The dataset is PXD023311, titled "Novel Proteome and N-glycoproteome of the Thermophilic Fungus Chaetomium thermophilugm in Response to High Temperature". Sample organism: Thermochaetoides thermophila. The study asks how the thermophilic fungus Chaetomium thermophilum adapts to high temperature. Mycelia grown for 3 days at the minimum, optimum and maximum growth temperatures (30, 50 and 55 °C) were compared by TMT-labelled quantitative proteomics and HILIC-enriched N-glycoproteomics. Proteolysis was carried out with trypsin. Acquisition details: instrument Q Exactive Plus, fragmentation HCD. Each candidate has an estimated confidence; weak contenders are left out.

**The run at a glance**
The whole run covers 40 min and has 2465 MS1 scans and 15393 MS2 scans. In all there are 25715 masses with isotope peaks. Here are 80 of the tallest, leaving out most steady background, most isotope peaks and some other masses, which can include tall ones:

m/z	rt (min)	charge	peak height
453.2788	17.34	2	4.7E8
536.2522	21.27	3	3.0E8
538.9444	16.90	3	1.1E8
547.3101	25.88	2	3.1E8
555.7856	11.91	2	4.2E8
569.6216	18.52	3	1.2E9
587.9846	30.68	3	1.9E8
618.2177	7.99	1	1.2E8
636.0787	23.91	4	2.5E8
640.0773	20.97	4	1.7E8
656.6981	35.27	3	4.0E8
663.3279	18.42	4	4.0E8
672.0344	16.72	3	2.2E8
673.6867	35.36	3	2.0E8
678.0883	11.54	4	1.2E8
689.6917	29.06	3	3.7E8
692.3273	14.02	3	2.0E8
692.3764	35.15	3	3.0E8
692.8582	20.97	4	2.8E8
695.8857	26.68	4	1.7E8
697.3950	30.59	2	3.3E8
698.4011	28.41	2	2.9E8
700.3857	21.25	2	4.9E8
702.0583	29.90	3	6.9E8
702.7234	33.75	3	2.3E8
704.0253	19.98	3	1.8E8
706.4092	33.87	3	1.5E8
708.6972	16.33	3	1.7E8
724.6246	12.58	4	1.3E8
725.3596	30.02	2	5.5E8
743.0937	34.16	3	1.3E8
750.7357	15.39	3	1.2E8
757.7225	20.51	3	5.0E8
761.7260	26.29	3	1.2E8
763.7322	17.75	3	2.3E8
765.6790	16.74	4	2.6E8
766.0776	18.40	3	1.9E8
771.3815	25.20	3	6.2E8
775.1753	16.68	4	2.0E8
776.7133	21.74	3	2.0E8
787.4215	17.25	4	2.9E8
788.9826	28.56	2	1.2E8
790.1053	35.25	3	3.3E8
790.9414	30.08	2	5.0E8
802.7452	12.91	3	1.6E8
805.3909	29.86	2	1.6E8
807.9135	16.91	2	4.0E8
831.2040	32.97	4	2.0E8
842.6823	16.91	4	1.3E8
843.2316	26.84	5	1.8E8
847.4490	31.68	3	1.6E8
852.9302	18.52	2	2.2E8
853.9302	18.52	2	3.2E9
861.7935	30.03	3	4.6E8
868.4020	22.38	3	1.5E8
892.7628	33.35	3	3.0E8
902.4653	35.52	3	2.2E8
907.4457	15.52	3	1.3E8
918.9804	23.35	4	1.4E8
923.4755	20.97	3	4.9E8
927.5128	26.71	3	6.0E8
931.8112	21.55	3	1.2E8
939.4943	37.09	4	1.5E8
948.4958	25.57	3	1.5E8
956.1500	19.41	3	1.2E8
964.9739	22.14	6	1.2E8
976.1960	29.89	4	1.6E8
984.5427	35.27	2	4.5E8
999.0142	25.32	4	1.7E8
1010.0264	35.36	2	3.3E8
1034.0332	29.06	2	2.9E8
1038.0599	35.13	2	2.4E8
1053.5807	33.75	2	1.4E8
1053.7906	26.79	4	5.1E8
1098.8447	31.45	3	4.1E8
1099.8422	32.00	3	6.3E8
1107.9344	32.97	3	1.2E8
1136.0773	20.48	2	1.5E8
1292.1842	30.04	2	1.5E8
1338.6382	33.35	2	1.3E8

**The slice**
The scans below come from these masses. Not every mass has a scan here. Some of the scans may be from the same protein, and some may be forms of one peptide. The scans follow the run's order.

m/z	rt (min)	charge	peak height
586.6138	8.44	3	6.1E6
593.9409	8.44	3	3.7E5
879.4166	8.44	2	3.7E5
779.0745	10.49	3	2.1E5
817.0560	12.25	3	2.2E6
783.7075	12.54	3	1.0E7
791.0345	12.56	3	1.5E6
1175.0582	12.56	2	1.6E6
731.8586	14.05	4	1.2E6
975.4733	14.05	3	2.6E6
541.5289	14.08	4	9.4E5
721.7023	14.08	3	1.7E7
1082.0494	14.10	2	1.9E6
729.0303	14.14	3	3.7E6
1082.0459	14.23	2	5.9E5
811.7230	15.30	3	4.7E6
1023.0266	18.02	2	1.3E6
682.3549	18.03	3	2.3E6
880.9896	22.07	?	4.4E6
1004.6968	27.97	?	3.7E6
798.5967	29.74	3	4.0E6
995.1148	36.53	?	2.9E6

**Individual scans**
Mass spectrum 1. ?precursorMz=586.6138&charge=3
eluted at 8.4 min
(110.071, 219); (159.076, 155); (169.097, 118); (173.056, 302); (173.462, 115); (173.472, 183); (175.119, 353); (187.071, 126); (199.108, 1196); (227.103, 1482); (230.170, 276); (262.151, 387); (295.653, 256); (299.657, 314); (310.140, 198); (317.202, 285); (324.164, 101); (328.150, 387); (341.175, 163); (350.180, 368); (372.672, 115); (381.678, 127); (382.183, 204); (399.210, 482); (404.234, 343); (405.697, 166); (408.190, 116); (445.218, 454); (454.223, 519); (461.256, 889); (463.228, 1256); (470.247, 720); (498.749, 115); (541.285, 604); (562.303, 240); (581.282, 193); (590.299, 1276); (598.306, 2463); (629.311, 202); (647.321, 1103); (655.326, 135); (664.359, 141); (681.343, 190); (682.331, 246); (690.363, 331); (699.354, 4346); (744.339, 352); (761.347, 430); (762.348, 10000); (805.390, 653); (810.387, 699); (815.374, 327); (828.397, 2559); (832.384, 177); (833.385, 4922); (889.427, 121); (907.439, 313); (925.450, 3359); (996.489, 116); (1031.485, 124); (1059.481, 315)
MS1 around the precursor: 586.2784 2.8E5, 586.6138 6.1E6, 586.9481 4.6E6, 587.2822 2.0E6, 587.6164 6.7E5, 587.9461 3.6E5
Best match: [+229.1629]-SSGEGDAPETGAAHSR (prob. 99%)
Source protein: Uncharacterized protein (CTHT_0053670, G0SBI2, Chaetomium thermophilum)
Peak annotations:
mz,ion
175.12,y1 +R
262.15,y2 +S
399.21,y3 +H
470.25,y4 +A
541.29,y5 +A
598.31,y6 +G
299.66,y6²⁺
699.35,y7 +T
350.18,y7²⁺
828.40,y8 +E
925.45,y9 +P
463.23,y9²⁺
996.49,y10 +A
498.75,y10²⁺
317.20,b1 +[+229.1629]-S
404.23,b2 +S
461.26,b3 +G
590.30,b4 +E
647.32,b5 +G
762.35,b6 +D
833.39,b7 +A
1059.48,b9 +PE
382.18,y3-NH3
581.28,y6-NH3
681.34,y7-H2O
682.33,y7-NH3
341.18,y7-H2O²⁺
810.39,y8-H2O
405.70,y8-H2O²⁺
907.44,y9-H2O
454.22,y9-H2O²⁺
629.31,b5-H2O
744.34,b6-H2O
815.37,b7-H2O
562.30,a4
805.39,a7
1031.49,a9
159.08,internal-TG
169.10,internal-AP
173.06,internal-GD
187.07,internal-GE
199.11,internal-PE-CO
227.10,internal-PE
310.14,internal-PET-H2O
328.15,internal-PET
110.07,Imm-H
230.17,tag ion

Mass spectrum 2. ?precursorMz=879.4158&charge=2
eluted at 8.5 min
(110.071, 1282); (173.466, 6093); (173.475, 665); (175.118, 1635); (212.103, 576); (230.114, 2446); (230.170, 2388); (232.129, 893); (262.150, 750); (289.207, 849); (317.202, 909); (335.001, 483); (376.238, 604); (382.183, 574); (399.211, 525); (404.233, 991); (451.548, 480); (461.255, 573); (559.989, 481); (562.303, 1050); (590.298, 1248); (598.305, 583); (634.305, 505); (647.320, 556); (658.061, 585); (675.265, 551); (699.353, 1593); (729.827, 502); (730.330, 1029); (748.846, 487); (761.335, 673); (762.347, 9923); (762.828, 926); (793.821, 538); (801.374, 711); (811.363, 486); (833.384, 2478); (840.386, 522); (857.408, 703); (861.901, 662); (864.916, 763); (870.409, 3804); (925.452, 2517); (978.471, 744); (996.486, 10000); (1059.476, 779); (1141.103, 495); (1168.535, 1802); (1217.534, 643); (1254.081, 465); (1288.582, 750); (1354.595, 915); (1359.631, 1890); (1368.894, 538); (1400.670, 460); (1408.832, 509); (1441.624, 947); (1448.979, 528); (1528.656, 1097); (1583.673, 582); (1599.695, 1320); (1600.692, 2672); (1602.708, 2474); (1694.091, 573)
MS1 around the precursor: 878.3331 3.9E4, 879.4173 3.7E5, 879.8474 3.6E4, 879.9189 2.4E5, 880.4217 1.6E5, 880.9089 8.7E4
Same neutral mass as scan 1, in a different charge state and at about the same time. Shared peaks include scan 1's b9, y1, y2, y3, y6, y7, y9 and y10.
Best match: [+229.1629]-SSGEGDAPETGAAHSR (prob. 99%)
Source protein: Uncharacterized protein (CTHT_0053670, G0SBI2, Chaetomium thermophilum)
Peak annotations:
mz,ion
175.12,y1 +R
262.15,y2 +S
399.21,y3 +H
598.31,y6 +GAA
699.35,y7 +T
925.45,y9 +PE
996.49,y10 +A
1168.54,y12 +GD
1354.60,y14 +GE
1441.62,y15 +S
317.20,b1 +[+229.1629]-S
404.23,b2 +S
461.26,b3 +G
590.30,b4 +E
647.32,b5 +G
762.35,b6 +D
833.38,b7 +A
1059.48,b9 +PE
1217.53,b11 +TG
1288.58,b12 +A
1359.63,b13 +A
748.85,b14²⁺ +H
382.18,y3-NH3
811.36,y8-NH3
978.47,y10-H2O
289.21,a1
376.24,a2
562.30,a4
870.41,precursor-H2O²⁺
212.10,internal-TGA-H2O
230.11,internal-TGA
110.07,Imm-H
230.17,tag ion

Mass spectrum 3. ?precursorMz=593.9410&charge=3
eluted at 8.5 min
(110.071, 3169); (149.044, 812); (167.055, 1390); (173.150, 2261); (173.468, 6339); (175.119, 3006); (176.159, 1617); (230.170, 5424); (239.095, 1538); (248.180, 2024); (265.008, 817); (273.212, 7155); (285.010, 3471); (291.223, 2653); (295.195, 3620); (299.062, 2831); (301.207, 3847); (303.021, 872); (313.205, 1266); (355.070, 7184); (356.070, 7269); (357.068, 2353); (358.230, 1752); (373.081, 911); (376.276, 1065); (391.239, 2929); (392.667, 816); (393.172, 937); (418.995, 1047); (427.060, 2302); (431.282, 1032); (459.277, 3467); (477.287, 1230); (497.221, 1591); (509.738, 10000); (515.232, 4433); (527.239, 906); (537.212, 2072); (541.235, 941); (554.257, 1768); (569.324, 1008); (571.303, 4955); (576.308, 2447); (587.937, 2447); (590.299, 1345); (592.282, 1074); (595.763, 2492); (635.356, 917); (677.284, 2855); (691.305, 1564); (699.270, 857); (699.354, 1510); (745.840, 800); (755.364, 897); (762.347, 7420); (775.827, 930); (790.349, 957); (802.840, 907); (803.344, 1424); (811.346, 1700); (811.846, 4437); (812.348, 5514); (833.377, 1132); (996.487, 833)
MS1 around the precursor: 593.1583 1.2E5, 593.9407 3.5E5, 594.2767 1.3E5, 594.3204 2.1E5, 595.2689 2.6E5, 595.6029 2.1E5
Best match: [+229.1629]-SSGEGDAPETGAAHSR and a sodium ion in place of a proton (+21.982 Da), position not fixed by the fragments (prob. 35%)
Source protein: Uncharacterized protein (CTHT_0053670, G0SBI2, Chaetomium thermophilum), if the peptide is right
Peak annotations:
mz,ion
175.12,y1 +R
699.35,y7
509.74,y10²⁺ +APE[+21.9819]
595.76,y12²⁺ +GD
590.30,b4
762.35,b6 +GD
833.38,b7 +A
803.34,b15²⁺
587.94,precursor-H2O³⁺
110.07,Imm-H
230.17,tag ion

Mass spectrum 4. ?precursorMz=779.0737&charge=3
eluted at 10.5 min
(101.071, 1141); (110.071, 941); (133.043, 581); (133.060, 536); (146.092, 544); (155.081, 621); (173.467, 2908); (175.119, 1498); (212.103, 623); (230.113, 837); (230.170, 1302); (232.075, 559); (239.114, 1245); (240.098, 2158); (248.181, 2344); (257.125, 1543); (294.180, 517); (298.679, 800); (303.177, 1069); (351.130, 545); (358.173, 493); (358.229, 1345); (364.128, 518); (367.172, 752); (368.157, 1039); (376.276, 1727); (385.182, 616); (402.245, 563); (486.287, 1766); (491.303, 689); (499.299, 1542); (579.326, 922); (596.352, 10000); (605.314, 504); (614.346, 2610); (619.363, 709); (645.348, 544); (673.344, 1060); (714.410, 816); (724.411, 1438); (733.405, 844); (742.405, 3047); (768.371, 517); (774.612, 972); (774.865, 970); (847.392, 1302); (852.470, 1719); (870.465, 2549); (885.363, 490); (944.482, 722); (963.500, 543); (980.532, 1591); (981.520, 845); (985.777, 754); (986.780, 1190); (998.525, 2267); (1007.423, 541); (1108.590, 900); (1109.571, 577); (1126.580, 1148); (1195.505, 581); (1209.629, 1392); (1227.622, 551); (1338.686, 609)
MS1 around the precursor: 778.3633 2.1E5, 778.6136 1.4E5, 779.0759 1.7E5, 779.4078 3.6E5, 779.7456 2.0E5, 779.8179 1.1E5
Best match: [+229.1629]-QQQQQQQQRPQQQQSLP (prob. 85%)
Source protein: RING-type domain-containing protein (CTHT_0038980, G0S3V1, Chaetomium thermophilum)
Peak annotations:
mz,ion
1209.63,y10
605.31,y10²⁺
358.23,b1 +[+229.1629]-Q
486.29,b2 +Q
614.35,b3 +Q
742.41,b4 +Q
870.47,b5 +Q
998.53,b6 +Q
1126.58,b7 +Q
714.41,a4
385.18,internal-QQQ
101.07,Imm-Q
230.17,tag ion

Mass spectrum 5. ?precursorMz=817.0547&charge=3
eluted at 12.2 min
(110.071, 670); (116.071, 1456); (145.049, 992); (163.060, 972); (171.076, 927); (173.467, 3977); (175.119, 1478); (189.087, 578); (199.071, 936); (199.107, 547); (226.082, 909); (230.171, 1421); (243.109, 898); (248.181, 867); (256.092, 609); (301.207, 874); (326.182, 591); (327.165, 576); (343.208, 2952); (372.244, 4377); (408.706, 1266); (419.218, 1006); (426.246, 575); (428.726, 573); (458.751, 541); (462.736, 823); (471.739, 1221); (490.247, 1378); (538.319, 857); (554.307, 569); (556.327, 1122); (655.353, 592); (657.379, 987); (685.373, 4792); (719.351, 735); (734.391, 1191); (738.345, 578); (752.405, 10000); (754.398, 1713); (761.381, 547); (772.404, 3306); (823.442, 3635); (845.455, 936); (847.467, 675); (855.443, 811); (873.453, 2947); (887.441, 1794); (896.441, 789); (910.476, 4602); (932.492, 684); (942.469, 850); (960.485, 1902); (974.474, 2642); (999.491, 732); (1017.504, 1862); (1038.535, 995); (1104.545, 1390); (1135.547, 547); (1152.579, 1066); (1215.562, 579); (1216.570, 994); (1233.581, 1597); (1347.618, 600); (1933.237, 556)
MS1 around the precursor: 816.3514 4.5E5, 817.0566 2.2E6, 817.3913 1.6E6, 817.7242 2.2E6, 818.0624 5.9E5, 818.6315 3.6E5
Best match: [+229.1629]-AAPSESTSGSENQSAPTQM[+15.9949]PAR (prob. 99%)
Source protein: C2H2-type transcription factor MSN2 (CTHT_0009360, G0S0A8, Chaetomium thermophilum)
Peak annotations:
mz,ion
175.12,y1 +R
343.21,y3 +PA
490.25,y4 +M[+15.9949]
719.35,y6 +TQ
408.71,y7²⁺ +P
887.44,y8 +A
974.47,y9 +S
1216.57,y11 +NQ
301.21,b1 +[+229.1629]-A
372.24,b2 +A
556.33,b4 +PS
685.37,b5 +E
772.40,b6 +S
873.45,b7 +T
960.49,b8 +S
1017.50,b9 +G
1104.55,b10 +S
1233.58,b11 +E
1347.62,b12 +N
326.18,y3-NH3
426.25,y4-CH4SO
554.31,y5-CH4SO
655.35,y6-CH4SO
752.41,y7-CH4SO
823.44,y8-CH4SO
910.48,y9-CH4SO
1038.54,y10-CH4SO
1152.58,y11-CH4SO
538.32,b4-H2O
754.40,b6-H2O
855.44,b7-H2O
942.47,b8-H2O
999.49,b9-H2O
1215.56,b11-H2O
657.38,a5
845.46,a7
932.49,a8
171.08,internal-ST-H2O
189.09,internal-ST
199.11,internal-PT
243.11,internal-NQ
327.17,internal-PTQ
230.17,tag ion

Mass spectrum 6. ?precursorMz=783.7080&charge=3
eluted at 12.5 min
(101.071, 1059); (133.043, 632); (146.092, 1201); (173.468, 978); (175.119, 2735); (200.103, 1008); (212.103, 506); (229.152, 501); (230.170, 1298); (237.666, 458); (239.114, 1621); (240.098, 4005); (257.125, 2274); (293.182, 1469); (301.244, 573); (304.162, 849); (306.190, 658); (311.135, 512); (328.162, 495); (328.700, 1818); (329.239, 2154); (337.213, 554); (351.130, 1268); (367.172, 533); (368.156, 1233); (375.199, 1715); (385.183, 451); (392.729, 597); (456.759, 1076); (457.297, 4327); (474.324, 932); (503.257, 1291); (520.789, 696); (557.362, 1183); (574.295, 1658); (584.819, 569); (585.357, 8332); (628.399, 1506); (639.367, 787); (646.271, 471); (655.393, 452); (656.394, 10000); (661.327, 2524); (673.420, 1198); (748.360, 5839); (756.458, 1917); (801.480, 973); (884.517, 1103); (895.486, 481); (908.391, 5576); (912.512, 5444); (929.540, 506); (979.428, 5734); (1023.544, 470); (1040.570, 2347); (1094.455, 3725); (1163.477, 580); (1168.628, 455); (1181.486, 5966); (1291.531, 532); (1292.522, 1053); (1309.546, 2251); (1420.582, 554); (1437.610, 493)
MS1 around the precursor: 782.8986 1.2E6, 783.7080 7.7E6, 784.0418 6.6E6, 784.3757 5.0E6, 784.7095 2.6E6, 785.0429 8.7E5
Best match: [+229.1629]-VQQAQQQQSDAC[+57.0215]SSAQAER (prob. 99%)
Source protein: Putative sequence-specific DNA binding protein (CTHT_0003180, G0RZJ5, Chaetomium thermophilum)
Peak annotations:
mz,ion
175.12,y1 +R
304.16,y2 +E
375.20,y3 +A
503.26,y4 +Q
574.30,y5 +A
661.33,y6 +S
748.36,y7 +S
908.39,y8 +C[+57.0215]
979.43,y9 +A
1094.46,y10 +D
1181.49,y11 +S
1309.55,y12 +Q
1437.61,y13 +Q
329.24,b1 +[+229.1629]-V
457.30,b2 +Q
585.36,b3 +Q
656.39,b4 +A
912.51,b6 +QQ
1040.57,b7 +Q
1168.63,b8 +Q
1163.48,y11-H2O
1291.53,y12-H2O
1292.52,y12-NH3
646.27,y12-H2O²⁺
1420.58,y13-NH3
639.37,b4-NH3
895.49,b6-NH3
1023.54,b7-NH3
301.24,a1
557.36,a3
628.40,a4
884.52,a6
200.10,internal-QA
257.13,internal-QQ
328.16,internal-QQA
385.18,internal-QQQ
101.07,Imm-Q
133.04,Imm-C(cam)
230.17,tag ion

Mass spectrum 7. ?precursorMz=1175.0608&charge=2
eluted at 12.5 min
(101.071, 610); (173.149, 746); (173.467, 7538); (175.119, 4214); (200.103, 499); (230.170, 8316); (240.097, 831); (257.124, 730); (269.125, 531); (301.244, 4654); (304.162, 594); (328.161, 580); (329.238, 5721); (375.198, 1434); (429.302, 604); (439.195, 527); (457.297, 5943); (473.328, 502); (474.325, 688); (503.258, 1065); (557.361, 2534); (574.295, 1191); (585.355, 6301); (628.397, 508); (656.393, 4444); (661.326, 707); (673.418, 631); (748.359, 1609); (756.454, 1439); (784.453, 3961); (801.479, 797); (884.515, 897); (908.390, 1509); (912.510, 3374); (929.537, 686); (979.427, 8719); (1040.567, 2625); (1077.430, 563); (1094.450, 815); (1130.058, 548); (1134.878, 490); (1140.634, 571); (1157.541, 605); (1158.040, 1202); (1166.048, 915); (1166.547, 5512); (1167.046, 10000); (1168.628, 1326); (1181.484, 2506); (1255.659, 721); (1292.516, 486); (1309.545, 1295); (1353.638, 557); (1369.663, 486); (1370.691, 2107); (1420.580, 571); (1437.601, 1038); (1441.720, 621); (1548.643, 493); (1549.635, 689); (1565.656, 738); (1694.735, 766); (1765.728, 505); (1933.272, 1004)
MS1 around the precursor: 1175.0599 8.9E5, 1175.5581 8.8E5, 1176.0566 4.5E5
The same neutral mass as scan 6, in a different charge state and at about the same time. The peaks in common include that scan's y6, y7, y8, y9, y10, y11, y12 and y13.
Best match: [+229.1629]-VQQAQQQQSDAC[+57.0215]SSAQAER (prob. 99%)
Source protein: Putative sequence-specific DNA binding protein (CTHT_0003180, G0RZJ5, Chaetomium thermophilum)
Peak annotations:
mz,ion
175.12,y1 +R
304.16,y2 +E
375.20,y3 +A
503.26,y4 +Q
574.30,y5 +A
661.33,y6 +S
748.36,y7 +S
908.39,y8 +C[+57.0215]
979.43,y9 +A
1094.45,y10 +D
1181.48,y11 +S
1309.55,y12 +Q
1437.60,y13 +Q
1565.66,y14 +Q
329.24,b1 +[+229.1629]-V
457.30,b2 +Q
585.36,b3 +Q
656.39,b4 +A
784.45,b5 +Q
912.51,b6 +Q
1040.57,b7 +Q
1168.63,b8 +Q
1255.66,b9 +S
1370.69,b10 +D
1441.72,b11 +A
1077.43,y10-NH3
1292.52,y12-NH3
1420.58,y13-NH3
1548.64,y14-NH3
301.24,a1
429.30,a2
557.36,a3
628.40,a4
756.45,a5
884.52,a6
1140.63,a8
1166.05,precursor-H2O²⁺
1166.55,precursor-NH3²⁺
200.10,internal-QA
257.12,internal-QQ
328.16,internal-QQA
101.07,Imm-Q
230.17,tag ion
1167.05,precursor-NH3²⁺+i
1549.64,y14-NH3+i

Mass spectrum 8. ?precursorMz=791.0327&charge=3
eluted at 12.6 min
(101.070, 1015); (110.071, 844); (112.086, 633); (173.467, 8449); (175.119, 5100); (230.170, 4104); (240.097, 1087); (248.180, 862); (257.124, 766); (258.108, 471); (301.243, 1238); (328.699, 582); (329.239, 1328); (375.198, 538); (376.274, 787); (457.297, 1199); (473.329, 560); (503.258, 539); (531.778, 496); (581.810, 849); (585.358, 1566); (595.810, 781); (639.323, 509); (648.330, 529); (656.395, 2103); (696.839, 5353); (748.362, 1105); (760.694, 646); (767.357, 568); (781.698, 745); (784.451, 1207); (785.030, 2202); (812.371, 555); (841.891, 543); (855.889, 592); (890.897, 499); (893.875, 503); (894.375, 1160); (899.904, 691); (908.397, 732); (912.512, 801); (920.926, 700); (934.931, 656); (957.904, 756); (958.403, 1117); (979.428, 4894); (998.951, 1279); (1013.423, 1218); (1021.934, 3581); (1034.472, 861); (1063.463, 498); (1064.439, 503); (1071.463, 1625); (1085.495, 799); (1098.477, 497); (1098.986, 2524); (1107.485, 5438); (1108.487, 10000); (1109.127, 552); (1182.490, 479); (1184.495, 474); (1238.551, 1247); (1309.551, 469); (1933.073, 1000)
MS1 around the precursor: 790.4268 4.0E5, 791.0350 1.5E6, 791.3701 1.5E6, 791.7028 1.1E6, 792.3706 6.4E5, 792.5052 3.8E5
Compared with scan 7, the neutral mass is about 21.97 Da heavier. Recurring here: that scan's b5, b6, y1, y3, y4, y7, y8 and y9.
Best match: [+229.1629]-VQQAQQQQSDAC[+57.0215]SSAQAER and a sodium ion in place of a proton (+21.982 Da), position not fixed by the fragments (prob. 90%)
Source protein: Putative sequence-specific DNA binding protein (CTHT_0003180, G0RZJ5, Chaetomium thermophilum)
Peak annotations:
mz,ion
175.12,y1 +R
375.20,y3 +AE
503.26,y4 +Q
748.36,y7 +SSA
908.40,y8 +C[+57.0215]
979.43,y9 +A
893.88,y16²⁺
957.90,y17²⁺ +Q
1021.93,y18²⁺ +Q
329.24,b1 +[+229.1629]-V
457.30,b2 +Q
585.36,b3 +Q
656.40,b4 +A
784.45,b5 +Q
912.51,b6 +Q
1013.42,y18-NH3²⁺
301.24,a1
785.03,precursor-H2O³⁺
101.07,Imm-Q
112.09,Imm-R-NH3
230.17,tag ion
958.40,y17²⁺+i

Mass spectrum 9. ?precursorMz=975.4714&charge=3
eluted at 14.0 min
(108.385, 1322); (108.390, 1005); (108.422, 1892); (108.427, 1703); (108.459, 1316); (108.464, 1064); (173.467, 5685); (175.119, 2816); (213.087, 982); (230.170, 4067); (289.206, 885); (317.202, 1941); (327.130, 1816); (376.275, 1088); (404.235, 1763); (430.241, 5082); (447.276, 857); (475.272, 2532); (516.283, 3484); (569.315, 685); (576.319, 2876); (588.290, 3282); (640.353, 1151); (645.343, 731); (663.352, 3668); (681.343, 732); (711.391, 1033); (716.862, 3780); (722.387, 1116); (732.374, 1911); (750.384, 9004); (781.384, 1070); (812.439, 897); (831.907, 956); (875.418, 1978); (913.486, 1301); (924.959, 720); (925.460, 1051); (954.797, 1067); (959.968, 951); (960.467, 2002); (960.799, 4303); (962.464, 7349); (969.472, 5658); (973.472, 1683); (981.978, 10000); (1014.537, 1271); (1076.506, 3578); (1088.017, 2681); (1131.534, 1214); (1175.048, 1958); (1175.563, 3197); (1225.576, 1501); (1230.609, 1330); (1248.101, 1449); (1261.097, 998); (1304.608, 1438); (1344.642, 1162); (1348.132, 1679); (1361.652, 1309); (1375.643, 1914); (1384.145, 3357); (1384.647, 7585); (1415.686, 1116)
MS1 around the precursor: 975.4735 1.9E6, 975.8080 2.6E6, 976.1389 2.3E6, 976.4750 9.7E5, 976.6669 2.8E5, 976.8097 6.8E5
Best match: [+229.1629]-SSATSSPDNVSTEANSETTTAARPSAR (prob. 99%)
Source protein: Uncharacterized protein (CTHT_0057340, G0SCI4, Chaetomium thermophilum)
Peak annotations:
mz,ion
175.12,y1 +R
430.24,y4 +PSA
516.28,y10²⁺
681.34,y13²⁺ +NSE
716.86,y14²⁺ +A
781.38,y15²⁺ +E
831.91,y16²⁺ +T
875.42,y17²⁺ +S
924.96,y18²⁺ +V
981.98,y19²⁺ +N
1088.02,y21²⁺ +PD
1131.53,y22²⁺ +S
1175.05,y23²⁺ +S
1225.58,y24²⁺ +T
1261.10,y25²⁺ +A
1304.61,y26²⁺ +S
317.20,b1 +[+229.1629]-S
404.24,b2 +S
475.27,b3 +A
576.32,b4 +T
663.35,b5 +S
750.38,b6 +S
962.46,b8 +PD
1076.51,b9 +N
1248.10,b23²⁺
1375.64,b26²⁺ +PSA
569.32,y5-NH3
640.35,y6-NH3
711.39,y7-NH3
812.44,y8-NH3
913.49,y9-NH3
1014.54,y10-NH3
1230.61,y12-NH3
1344.64,y13-NH3
1415.69,y14-NH3
973.47,y19-NH3²⁺
645.34,b5-H2O
732.37,b6-H2O
289.21,a1
447.28,a3
722.39,a6
969.47,precursor-H2O³⁺
213.09,internal-PD
327.13,internal-PDN
230.17,tag ion
925.46,y18²⁺+i

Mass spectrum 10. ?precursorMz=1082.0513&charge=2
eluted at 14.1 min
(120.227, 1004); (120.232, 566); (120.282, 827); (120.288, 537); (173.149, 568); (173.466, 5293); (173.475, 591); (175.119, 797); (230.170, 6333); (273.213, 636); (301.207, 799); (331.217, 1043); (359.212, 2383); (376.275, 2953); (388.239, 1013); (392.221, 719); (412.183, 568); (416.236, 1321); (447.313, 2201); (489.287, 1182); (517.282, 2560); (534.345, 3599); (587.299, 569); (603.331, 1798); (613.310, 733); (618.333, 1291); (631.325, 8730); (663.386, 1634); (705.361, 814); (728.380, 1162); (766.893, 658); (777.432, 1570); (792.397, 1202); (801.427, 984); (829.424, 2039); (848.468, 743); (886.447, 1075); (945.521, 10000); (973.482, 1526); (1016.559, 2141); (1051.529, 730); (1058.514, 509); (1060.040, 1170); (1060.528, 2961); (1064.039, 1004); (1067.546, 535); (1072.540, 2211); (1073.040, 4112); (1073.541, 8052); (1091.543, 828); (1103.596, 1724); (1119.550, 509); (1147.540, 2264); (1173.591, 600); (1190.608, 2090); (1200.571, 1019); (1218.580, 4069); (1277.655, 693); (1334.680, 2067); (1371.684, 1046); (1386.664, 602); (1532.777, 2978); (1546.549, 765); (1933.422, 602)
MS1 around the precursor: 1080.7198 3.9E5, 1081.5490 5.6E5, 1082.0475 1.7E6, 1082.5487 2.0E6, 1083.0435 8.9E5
Best match: [+229.1629]-EGTNPTGSSSAPANESAK[+229.1629] (prob. 99%)
Source protein: Acetyltransferase-like protein (CTHT_0045110, G0S9A3, Chaetomium thermophilum)
Peak annotations:
mz,ion
376.28,y1 +K[+229.1629]
447.31,y2 +A
534.35,y3 +S
663.39,y4 +E
777.43,y5 +N
848.47,y6 +A
945.52,y7 +P
1016.56,y8 +A
1103.60,y9 +S
1277.66,y11 +SS
1334.68,y12 +G
1532.78,y14 +PT
766.89,y14²⁺
359.21,b1 +[+229.1629]-E
416.24,b2 +G
517.28,b3 +T
631.33,b4 +N
728.38,b5 +P
829.42,b6 +T
886.45,b7 +G
973.48,b8 +S
1147.54,b10 +SS
1218.58,b11 +A
1386.66,b13 +PA
1173.59,y10-NH3
587.30,y10-NH3²⁺
613.31,b4-H2O
1200.57,b11-H2O
331.22,a1
388.24,a2
489.29,a3
603.33,a4
801.43,a6
1119.55,a10
1073.04,precursor-H2O²⁺
1073.54,precursor-NH3²⁺
412.18,internal-PANE
230.17,tag ion

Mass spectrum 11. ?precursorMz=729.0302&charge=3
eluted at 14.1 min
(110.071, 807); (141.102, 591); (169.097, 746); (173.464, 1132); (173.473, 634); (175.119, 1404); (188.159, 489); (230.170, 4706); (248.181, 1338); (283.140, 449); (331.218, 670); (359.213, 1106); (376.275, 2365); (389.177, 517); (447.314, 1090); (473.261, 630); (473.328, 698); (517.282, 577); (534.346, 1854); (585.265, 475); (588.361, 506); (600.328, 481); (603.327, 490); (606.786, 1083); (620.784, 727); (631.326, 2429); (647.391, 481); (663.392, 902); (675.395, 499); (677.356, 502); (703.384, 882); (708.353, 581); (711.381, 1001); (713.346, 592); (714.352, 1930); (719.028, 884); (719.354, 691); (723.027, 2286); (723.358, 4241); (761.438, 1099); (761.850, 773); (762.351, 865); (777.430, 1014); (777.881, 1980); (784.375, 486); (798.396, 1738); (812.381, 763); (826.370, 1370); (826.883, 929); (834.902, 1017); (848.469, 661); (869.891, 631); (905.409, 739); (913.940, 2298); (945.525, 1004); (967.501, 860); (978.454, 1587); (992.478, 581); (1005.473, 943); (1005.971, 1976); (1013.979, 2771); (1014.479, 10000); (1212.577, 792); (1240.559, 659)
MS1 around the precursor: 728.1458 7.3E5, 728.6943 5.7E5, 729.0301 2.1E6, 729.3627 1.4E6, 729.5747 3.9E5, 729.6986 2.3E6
Best match: no peptide assigned

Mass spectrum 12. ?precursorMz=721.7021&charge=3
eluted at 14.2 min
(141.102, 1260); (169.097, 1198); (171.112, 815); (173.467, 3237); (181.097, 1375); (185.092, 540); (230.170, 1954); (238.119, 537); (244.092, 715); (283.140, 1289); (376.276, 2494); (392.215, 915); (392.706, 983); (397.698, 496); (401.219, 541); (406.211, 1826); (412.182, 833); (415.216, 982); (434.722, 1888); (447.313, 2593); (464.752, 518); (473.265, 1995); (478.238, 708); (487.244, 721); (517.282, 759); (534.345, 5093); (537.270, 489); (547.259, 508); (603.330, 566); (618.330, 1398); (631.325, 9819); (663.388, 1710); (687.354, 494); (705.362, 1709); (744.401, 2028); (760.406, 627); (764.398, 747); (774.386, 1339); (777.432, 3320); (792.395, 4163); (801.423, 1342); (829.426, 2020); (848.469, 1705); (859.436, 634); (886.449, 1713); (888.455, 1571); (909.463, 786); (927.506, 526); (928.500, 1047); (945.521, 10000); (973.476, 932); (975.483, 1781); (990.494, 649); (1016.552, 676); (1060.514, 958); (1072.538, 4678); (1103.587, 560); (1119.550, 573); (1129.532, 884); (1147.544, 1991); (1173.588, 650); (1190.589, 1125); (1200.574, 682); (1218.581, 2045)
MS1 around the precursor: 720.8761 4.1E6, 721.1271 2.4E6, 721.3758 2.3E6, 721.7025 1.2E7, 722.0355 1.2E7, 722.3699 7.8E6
Same neutral mass as scan 10, in a different charge state and at about the same time. Recurring here: scan 10's y2, y3, y4, y5, y6, y7, y8 and y9.
Best match: [+229.1629]-EGTNPTGSSSAPANESAK[+229.1629] (prob. 99%)
Source protein: Acetyltransferase-like protein (CTHT_0045110, G0S9A3, Chaetomium thermophilum)
Peak annotations:
mz,ion
376.28,y1 +K[+229.1629]
447.31,y2 +A
534.35,y3 +S
663.39,y4 +E
777.43,y5 +N
848.47,y6 +A
945.52,y7 +P
473.27,y7²⁺
1016.55,y8 +A
1103.59,y9 +S
517.28,b3 +[+229.1629]-EGT
631.33,b4 +N
829.43,b6 +PT
886.45,b7 +G
973.48,b8 +S
1060.51,b9 +S
1147.54,b10 +S
1218.58,b11 +A
760.41,y5-NH3
927.51,y7-H2O
928.50,y7-NH3
464.75,y7-NH3²⁺
1173.59,y10-NH3
1129.53,b10-H2O
1200.57,b11-H2O
603.33,a4
1119.55,a10
1190.59,a11
141.10,internal-AP-CO
169.10,internal-AP
244.09,internal-NE
283.14,internal-PAN
412.18,internal-PANE
230.17,tag ion

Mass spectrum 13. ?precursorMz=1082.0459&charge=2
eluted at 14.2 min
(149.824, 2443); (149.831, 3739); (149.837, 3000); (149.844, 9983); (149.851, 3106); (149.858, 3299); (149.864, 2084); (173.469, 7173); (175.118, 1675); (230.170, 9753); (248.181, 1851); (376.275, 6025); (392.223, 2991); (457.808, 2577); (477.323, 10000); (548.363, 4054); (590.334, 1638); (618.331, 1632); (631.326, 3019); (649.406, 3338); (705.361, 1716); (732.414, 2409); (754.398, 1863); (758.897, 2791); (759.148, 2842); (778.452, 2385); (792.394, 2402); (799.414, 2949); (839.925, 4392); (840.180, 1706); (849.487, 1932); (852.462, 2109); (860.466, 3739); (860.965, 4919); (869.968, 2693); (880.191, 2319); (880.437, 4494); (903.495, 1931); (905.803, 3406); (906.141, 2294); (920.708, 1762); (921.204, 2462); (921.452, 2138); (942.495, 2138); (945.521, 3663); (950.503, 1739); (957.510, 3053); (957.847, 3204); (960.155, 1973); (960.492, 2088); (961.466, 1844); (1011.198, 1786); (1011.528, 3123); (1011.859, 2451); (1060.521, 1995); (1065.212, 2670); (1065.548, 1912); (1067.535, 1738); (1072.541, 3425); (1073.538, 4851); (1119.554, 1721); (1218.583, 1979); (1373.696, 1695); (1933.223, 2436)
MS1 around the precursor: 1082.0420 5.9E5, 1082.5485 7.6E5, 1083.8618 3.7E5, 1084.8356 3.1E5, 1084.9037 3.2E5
Same neutral mass as scan 12, at another charge and at about the same time. The peaks in common include that scan's b4, b9, b11, y1 and y7.
Best match: [+229.1629]-EGTNPTGSSSAPANESAK[+229.1629] (prob. 60%)
Source protein: Acetyltransferase-like protein (CTHT_0045110, G0S9A3, Chaetomium thermophilum), if the peptide is right
Peak annotations:
mz,ion
376.28,y1 +K[+229.1629]
945.52,y7
631.33,b4
1060.52,b9
1218.58,b11 +SA
1073.54,precursor-NH3²⁺
230.17,tag ion

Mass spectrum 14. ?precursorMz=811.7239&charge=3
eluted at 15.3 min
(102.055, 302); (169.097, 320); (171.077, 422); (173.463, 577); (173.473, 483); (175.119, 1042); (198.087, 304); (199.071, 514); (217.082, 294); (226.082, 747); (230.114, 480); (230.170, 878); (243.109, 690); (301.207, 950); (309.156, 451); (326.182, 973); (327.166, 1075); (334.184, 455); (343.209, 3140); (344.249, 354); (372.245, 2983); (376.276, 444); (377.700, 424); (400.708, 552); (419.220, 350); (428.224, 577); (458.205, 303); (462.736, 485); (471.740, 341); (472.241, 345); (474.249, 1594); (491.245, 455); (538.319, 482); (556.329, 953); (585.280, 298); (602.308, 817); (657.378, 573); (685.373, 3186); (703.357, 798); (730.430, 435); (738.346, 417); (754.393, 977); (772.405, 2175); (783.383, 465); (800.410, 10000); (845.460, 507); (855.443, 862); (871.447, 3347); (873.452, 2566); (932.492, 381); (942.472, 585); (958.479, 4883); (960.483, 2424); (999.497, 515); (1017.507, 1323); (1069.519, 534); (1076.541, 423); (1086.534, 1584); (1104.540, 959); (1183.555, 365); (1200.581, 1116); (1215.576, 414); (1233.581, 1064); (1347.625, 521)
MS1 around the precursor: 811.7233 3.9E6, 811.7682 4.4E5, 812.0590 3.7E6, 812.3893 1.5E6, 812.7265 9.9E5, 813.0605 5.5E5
Against scan 5, this peptide measures about 15.99 Da lighter. Shared peaks include that scan's b7, b8, b9, b10, b11, b12, y1 and y3. Moved by the same mass, divided by the ion's charge: that scan's y4 to 474.25, y6 to 703.36, y7²⁺ to 400.71, y8 to 871.45, y9 to 958.48.
Best match: [+229.1629]-AAPSESTSGSENQSAPTQMPAR (prob. 99%)
Source protein: C2H2-type transcription factor MSN2 (CTHT_0009360, G0S0A8, Chaetomium thermophilum)
Peak annotations:
mz,ion
175.12,y1 +R
343.21,y3 +PA
474.25,y4 +M
602.31,y5 +Q
703.36,y6 +T
800.41,y7 +P
400.71,y7²⁺
871.45,y8 +A
958.48,y9 +S
1086.53,y10 +Q
1200.58,y11 +N
301.21,b1 +[+229.1629]-A
372.25,b2 +A
556.33,b4 +PS
685.37,b5 +E
772.41,b6 +S
873.45,b7 +T
960.48,b8 +S
1017.51,b9 +G
1104.54,b10 +S
1233.58,b11 +E
1347.63,b12 +N
326.18,y3-NH3
585.28,y5-NH3
783.38,y7-NH3
1069.52,y10-NH3
1183.56,y11-NH3
538.32,b4-H2O
754.39,b6-H2O
855.44,b7-H2O
942.47,b8-H2O
999.50,b9-H2O
1215.58,b11-H2O
344.25,a2
657.38,a5
845.46,a7
932.49,a8
1076.54,a10
169.10,internal-AP
199.07,internal-SE-H2O
217.08,internal-SE
230.11,internal-TQ
243.11,internal-NQ
309.16,internal-PTQ-H2O
327.17,internal-PTQ
458.21,internal-PTQM
102.06,Imm-E
230.17,tag ion

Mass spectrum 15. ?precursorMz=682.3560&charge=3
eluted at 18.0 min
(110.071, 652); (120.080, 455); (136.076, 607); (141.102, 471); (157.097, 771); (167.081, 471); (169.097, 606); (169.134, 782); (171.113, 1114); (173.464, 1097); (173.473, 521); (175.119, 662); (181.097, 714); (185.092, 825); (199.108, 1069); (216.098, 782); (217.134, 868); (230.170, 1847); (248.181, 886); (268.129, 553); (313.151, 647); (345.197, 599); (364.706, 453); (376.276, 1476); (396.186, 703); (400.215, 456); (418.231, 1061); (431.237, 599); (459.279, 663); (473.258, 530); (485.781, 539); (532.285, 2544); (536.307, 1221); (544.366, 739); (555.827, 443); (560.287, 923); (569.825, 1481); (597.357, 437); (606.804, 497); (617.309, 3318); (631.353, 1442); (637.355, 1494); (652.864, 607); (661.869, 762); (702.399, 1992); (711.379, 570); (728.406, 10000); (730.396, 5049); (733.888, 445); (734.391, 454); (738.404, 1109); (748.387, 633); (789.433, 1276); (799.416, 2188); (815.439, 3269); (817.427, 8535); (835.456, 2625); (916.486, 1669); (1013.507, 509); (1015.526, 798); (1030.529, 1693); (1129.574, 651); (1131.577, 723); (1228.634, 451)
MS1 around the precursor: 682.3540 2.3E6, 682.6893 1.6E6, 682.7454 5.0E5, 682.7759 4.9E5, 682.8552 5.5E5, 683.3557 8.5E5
Best match: [+229.1629]-DQSGLSPTNTSPVTAQGR (prob. 99%)
Source protein: Acetyltransferase-like protein (CTHT_0045110, G0S9A3, Chaetomium thermophilum)
Peak annotations:
mz,ion
175.12,y1 +R
431.24,y4 +AQG
532.29,y5 +T
631.35,y6 +V
728.41,y7 +P
364.71,y7²⁺
815.44,y8 +S
916.49,y9 +T
1030.53,y10 +N
1131.58,y11 +T
1228.63,y12 +P
345.20,b1 +[+229.1629]-D
473.26,b2 +Q
560.29,b3 +S
617.31,b4 +G
730.40,b5 +L
817.43,b6 +S
1015.53,b8 +PT
1129.57,b9 +N
711.38,y7-NH3
1013.51,y10-NH3
799.42,b6-H2O
702.40,a5
789.43,a6
157.10,internal-SP-CO
167.08,internal-SP-H2O
171.11,internal-GL
181.10,internal-PT-H2O
185.09,internal-SP
199.11,internal-PT
216.10,internal-QS
313.15,internal-PTN
230.17,tag ion

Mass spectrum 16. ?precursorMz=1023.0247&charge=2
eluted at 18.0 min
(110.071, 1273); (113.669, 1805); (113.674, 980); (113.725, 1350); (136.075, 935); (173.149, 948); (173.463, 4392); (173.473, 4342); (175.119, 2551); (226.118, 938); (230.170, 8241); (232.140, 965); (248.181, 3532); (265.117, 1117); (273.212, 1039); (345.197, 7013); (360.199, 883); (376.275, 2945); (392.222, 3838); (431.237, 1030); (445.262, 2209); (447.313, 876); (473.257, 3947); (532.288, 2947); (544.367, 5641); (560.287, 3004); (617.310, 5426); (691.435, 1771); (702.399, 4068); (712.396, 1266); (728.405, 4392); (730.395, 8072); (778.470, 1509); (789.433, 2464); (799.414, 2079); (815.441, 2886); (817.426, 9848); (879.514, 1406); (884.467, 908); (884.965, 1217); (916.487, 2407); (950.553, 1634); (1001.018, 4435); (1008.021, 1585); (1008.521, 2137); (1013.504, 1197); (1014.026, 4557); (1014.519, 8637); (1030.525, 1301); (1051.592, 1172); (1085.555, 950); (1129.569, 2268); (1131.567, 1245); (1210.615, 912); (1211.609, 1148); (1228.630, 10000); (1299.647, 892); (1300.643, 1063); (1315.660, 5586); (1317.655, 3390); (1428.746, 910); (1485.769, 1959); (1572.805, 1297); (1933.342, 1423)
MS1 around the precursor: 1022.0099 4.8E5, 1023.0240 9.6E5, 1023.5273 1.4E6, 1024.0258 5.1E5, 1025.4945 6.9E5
Same neutral mass as scan 15, at another charge and at about the same time. Recurring here: scan 15's y4, y5, y7, y8, y9, y10, y11 and y12.
Best match: [+229.1629]-DQSGLSPTNTSPVTAQGR (prob. 99%)
Source protein: Acetyltransferase-like protein (CTHT_0045110, G0S9A3, Chaetomium thermophilum)
Peak annotations:
mz,ion
175.12,y1 +R
232.14,y2 +G
360.20,y3 +Q
431.24,y4 +A
532.29,y5 +T
728.41,y7 +PV
815.44,y8 +S
916.49,y9 +T
1030.53,y10 +N
1131.57,y11 +T
1228.63,y12 +P
1315.66,y13 +S
1428.75,y14 +L
1485.77,y15 +G
1572.81,y16 +S
345.20,b1 +[+229.1629]-D
473.26,b2 +Q
560.29,b3 +S
617.31,b4 +G
730.40,b5 +L
817.43,b6 +S
1129.57,b9 +PTN
1317.66,b11 +TS
1013.50,y10-NH3
1210.62,y12-H2O
1211.61,y12-NH3
799.41,b6-H2O
1299.65,b11-H2O
445.26,a2
702.40,a5
789.43,a6
1014.03,precursor-H2O²⁺
1014.52,precursor-NH3²⁺
230.17,tag ion
1300.64,b11-H2O+i

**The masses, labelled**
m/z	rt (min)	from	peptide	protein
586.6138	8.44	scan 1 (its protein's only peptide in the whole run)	[+229.1629]-SSGEGDAPETGAAHSR	Uncharacterized protein (G0SBI2) (rests on one peptide)
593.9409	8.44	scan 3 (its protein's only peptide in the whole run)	[+229.1629]-SSGEGDAPETGAAHSR + a sodium ion in place of a proton (+21.982 Da) (site open) (only a guess)	Uncharacterized protein (G0SBI2), if the peptide is right (rests on one peptide)
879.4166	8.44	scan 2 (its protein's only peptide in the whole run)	[+229.1629]-SSGEGDAPETGAAHSR	Uncharacterized protein (G0SBI2) (rests on one peptide)
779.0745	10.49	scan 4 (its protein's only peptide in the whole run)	[+229.1629]-QQQQQQQQRPQQQQSLP	RING-type domain-containing protein (G0S3V1) (rests on one peptide)
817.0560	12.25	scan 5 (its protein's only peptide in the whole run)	[+229.1629]-AAPSESTSGSENQSAPTQM[+15.9949]PAR	C2H2-type transcription factor MSN2 (G0S0A8) (rests on one peptide)
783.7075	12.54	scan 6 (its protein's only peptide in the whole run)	[+229.1629]-VQQAQQQQSDAC[+57.0215]SSAQAER	Putative sequence-specific DNA binding protein (G0RZJ5) (rests on one peptide)
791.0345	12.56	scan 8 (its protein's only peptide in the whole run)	[+229.1629]-VQQAQQQQSDAC[+57.0215]SSAQAER, carrying a sodium ion in place of a proton (+21.982 Da) at an undetermined site	Putative sequence-specific DNA binding protein (G0RZJ5) (rests on one peptide)
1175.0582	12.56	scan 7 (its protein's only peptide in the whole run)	[+229.1629]-VQQAQQQQSDAC[+57.0215]SSAQAER	Putative sequence-specific DNA binding protein (G0RZJ5) (rests on one peptide)
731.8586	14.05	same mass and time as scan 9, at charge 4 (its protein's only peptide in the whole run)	[+229.1629]-SSATSSPDNVSTEANSETTTAARPSAR	Uncharacterized protein (G0SCI4) (rests on one peptide)
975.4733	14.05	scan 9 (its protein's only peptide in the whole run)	[+229.1629]-SSATSSPDNVSTEANSETTTAARPSAR	Uncharacterized protein (G0SCI4) (rests on one peptide)
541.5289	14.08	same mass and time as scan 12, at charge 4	[+229.1629]-EGTNPTGSSSAPANESAK[+229.1629]	Acetyltransferase-like protein (G0S9A3)
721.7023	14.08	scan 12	[+229.1629]-EGTNPTGSSSAPANESAK[+229.1629]	Acetyltransferase-like protein (G0S9A3)
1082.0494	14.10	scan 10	[+229.1629]-EGTNPTGSSSAPANESAK[+229.1629]	Acetyltransferase-like protein (G0S9A3)
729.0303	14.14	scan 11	no label	-
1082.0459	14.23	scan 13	[+229.1629]-EGTNPTGSSSAPANESAK[+229.1629] (uncertain)	Acetyltransferase-like protein (G0S9A3), if the peptide is right
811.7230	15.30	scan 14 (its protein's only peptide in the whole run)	[+229.1629]-AAPSESTSGSENQSAPTQMPAR	C2H2-type transcription factor MSN2 (G0S0A8) (rests on one peptide)
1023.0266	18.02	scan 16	[+229.1629]-DQSGLSPTNTSPVTAQGR	Acetyltransferase-like protein (G0S9A3)
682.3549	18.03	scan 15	[+229.1629]-DQSGLSPTNTSPVTAQGR	Acetyltransferase-like protein (G0S9A3)
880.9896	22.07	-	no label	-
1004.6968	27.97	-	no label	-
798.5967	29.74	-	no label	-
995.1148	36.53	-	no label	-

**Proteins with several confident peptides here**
- Scans 10, 12, 15 and 16: 2 peptides of Acetyltransferase-like protein (CTHT_0045110, G0S9A3, Chaetomium thermophilum). These scans cover residues 119-136 and 498-515 of its 653 residues. Scan 13 may belong here too.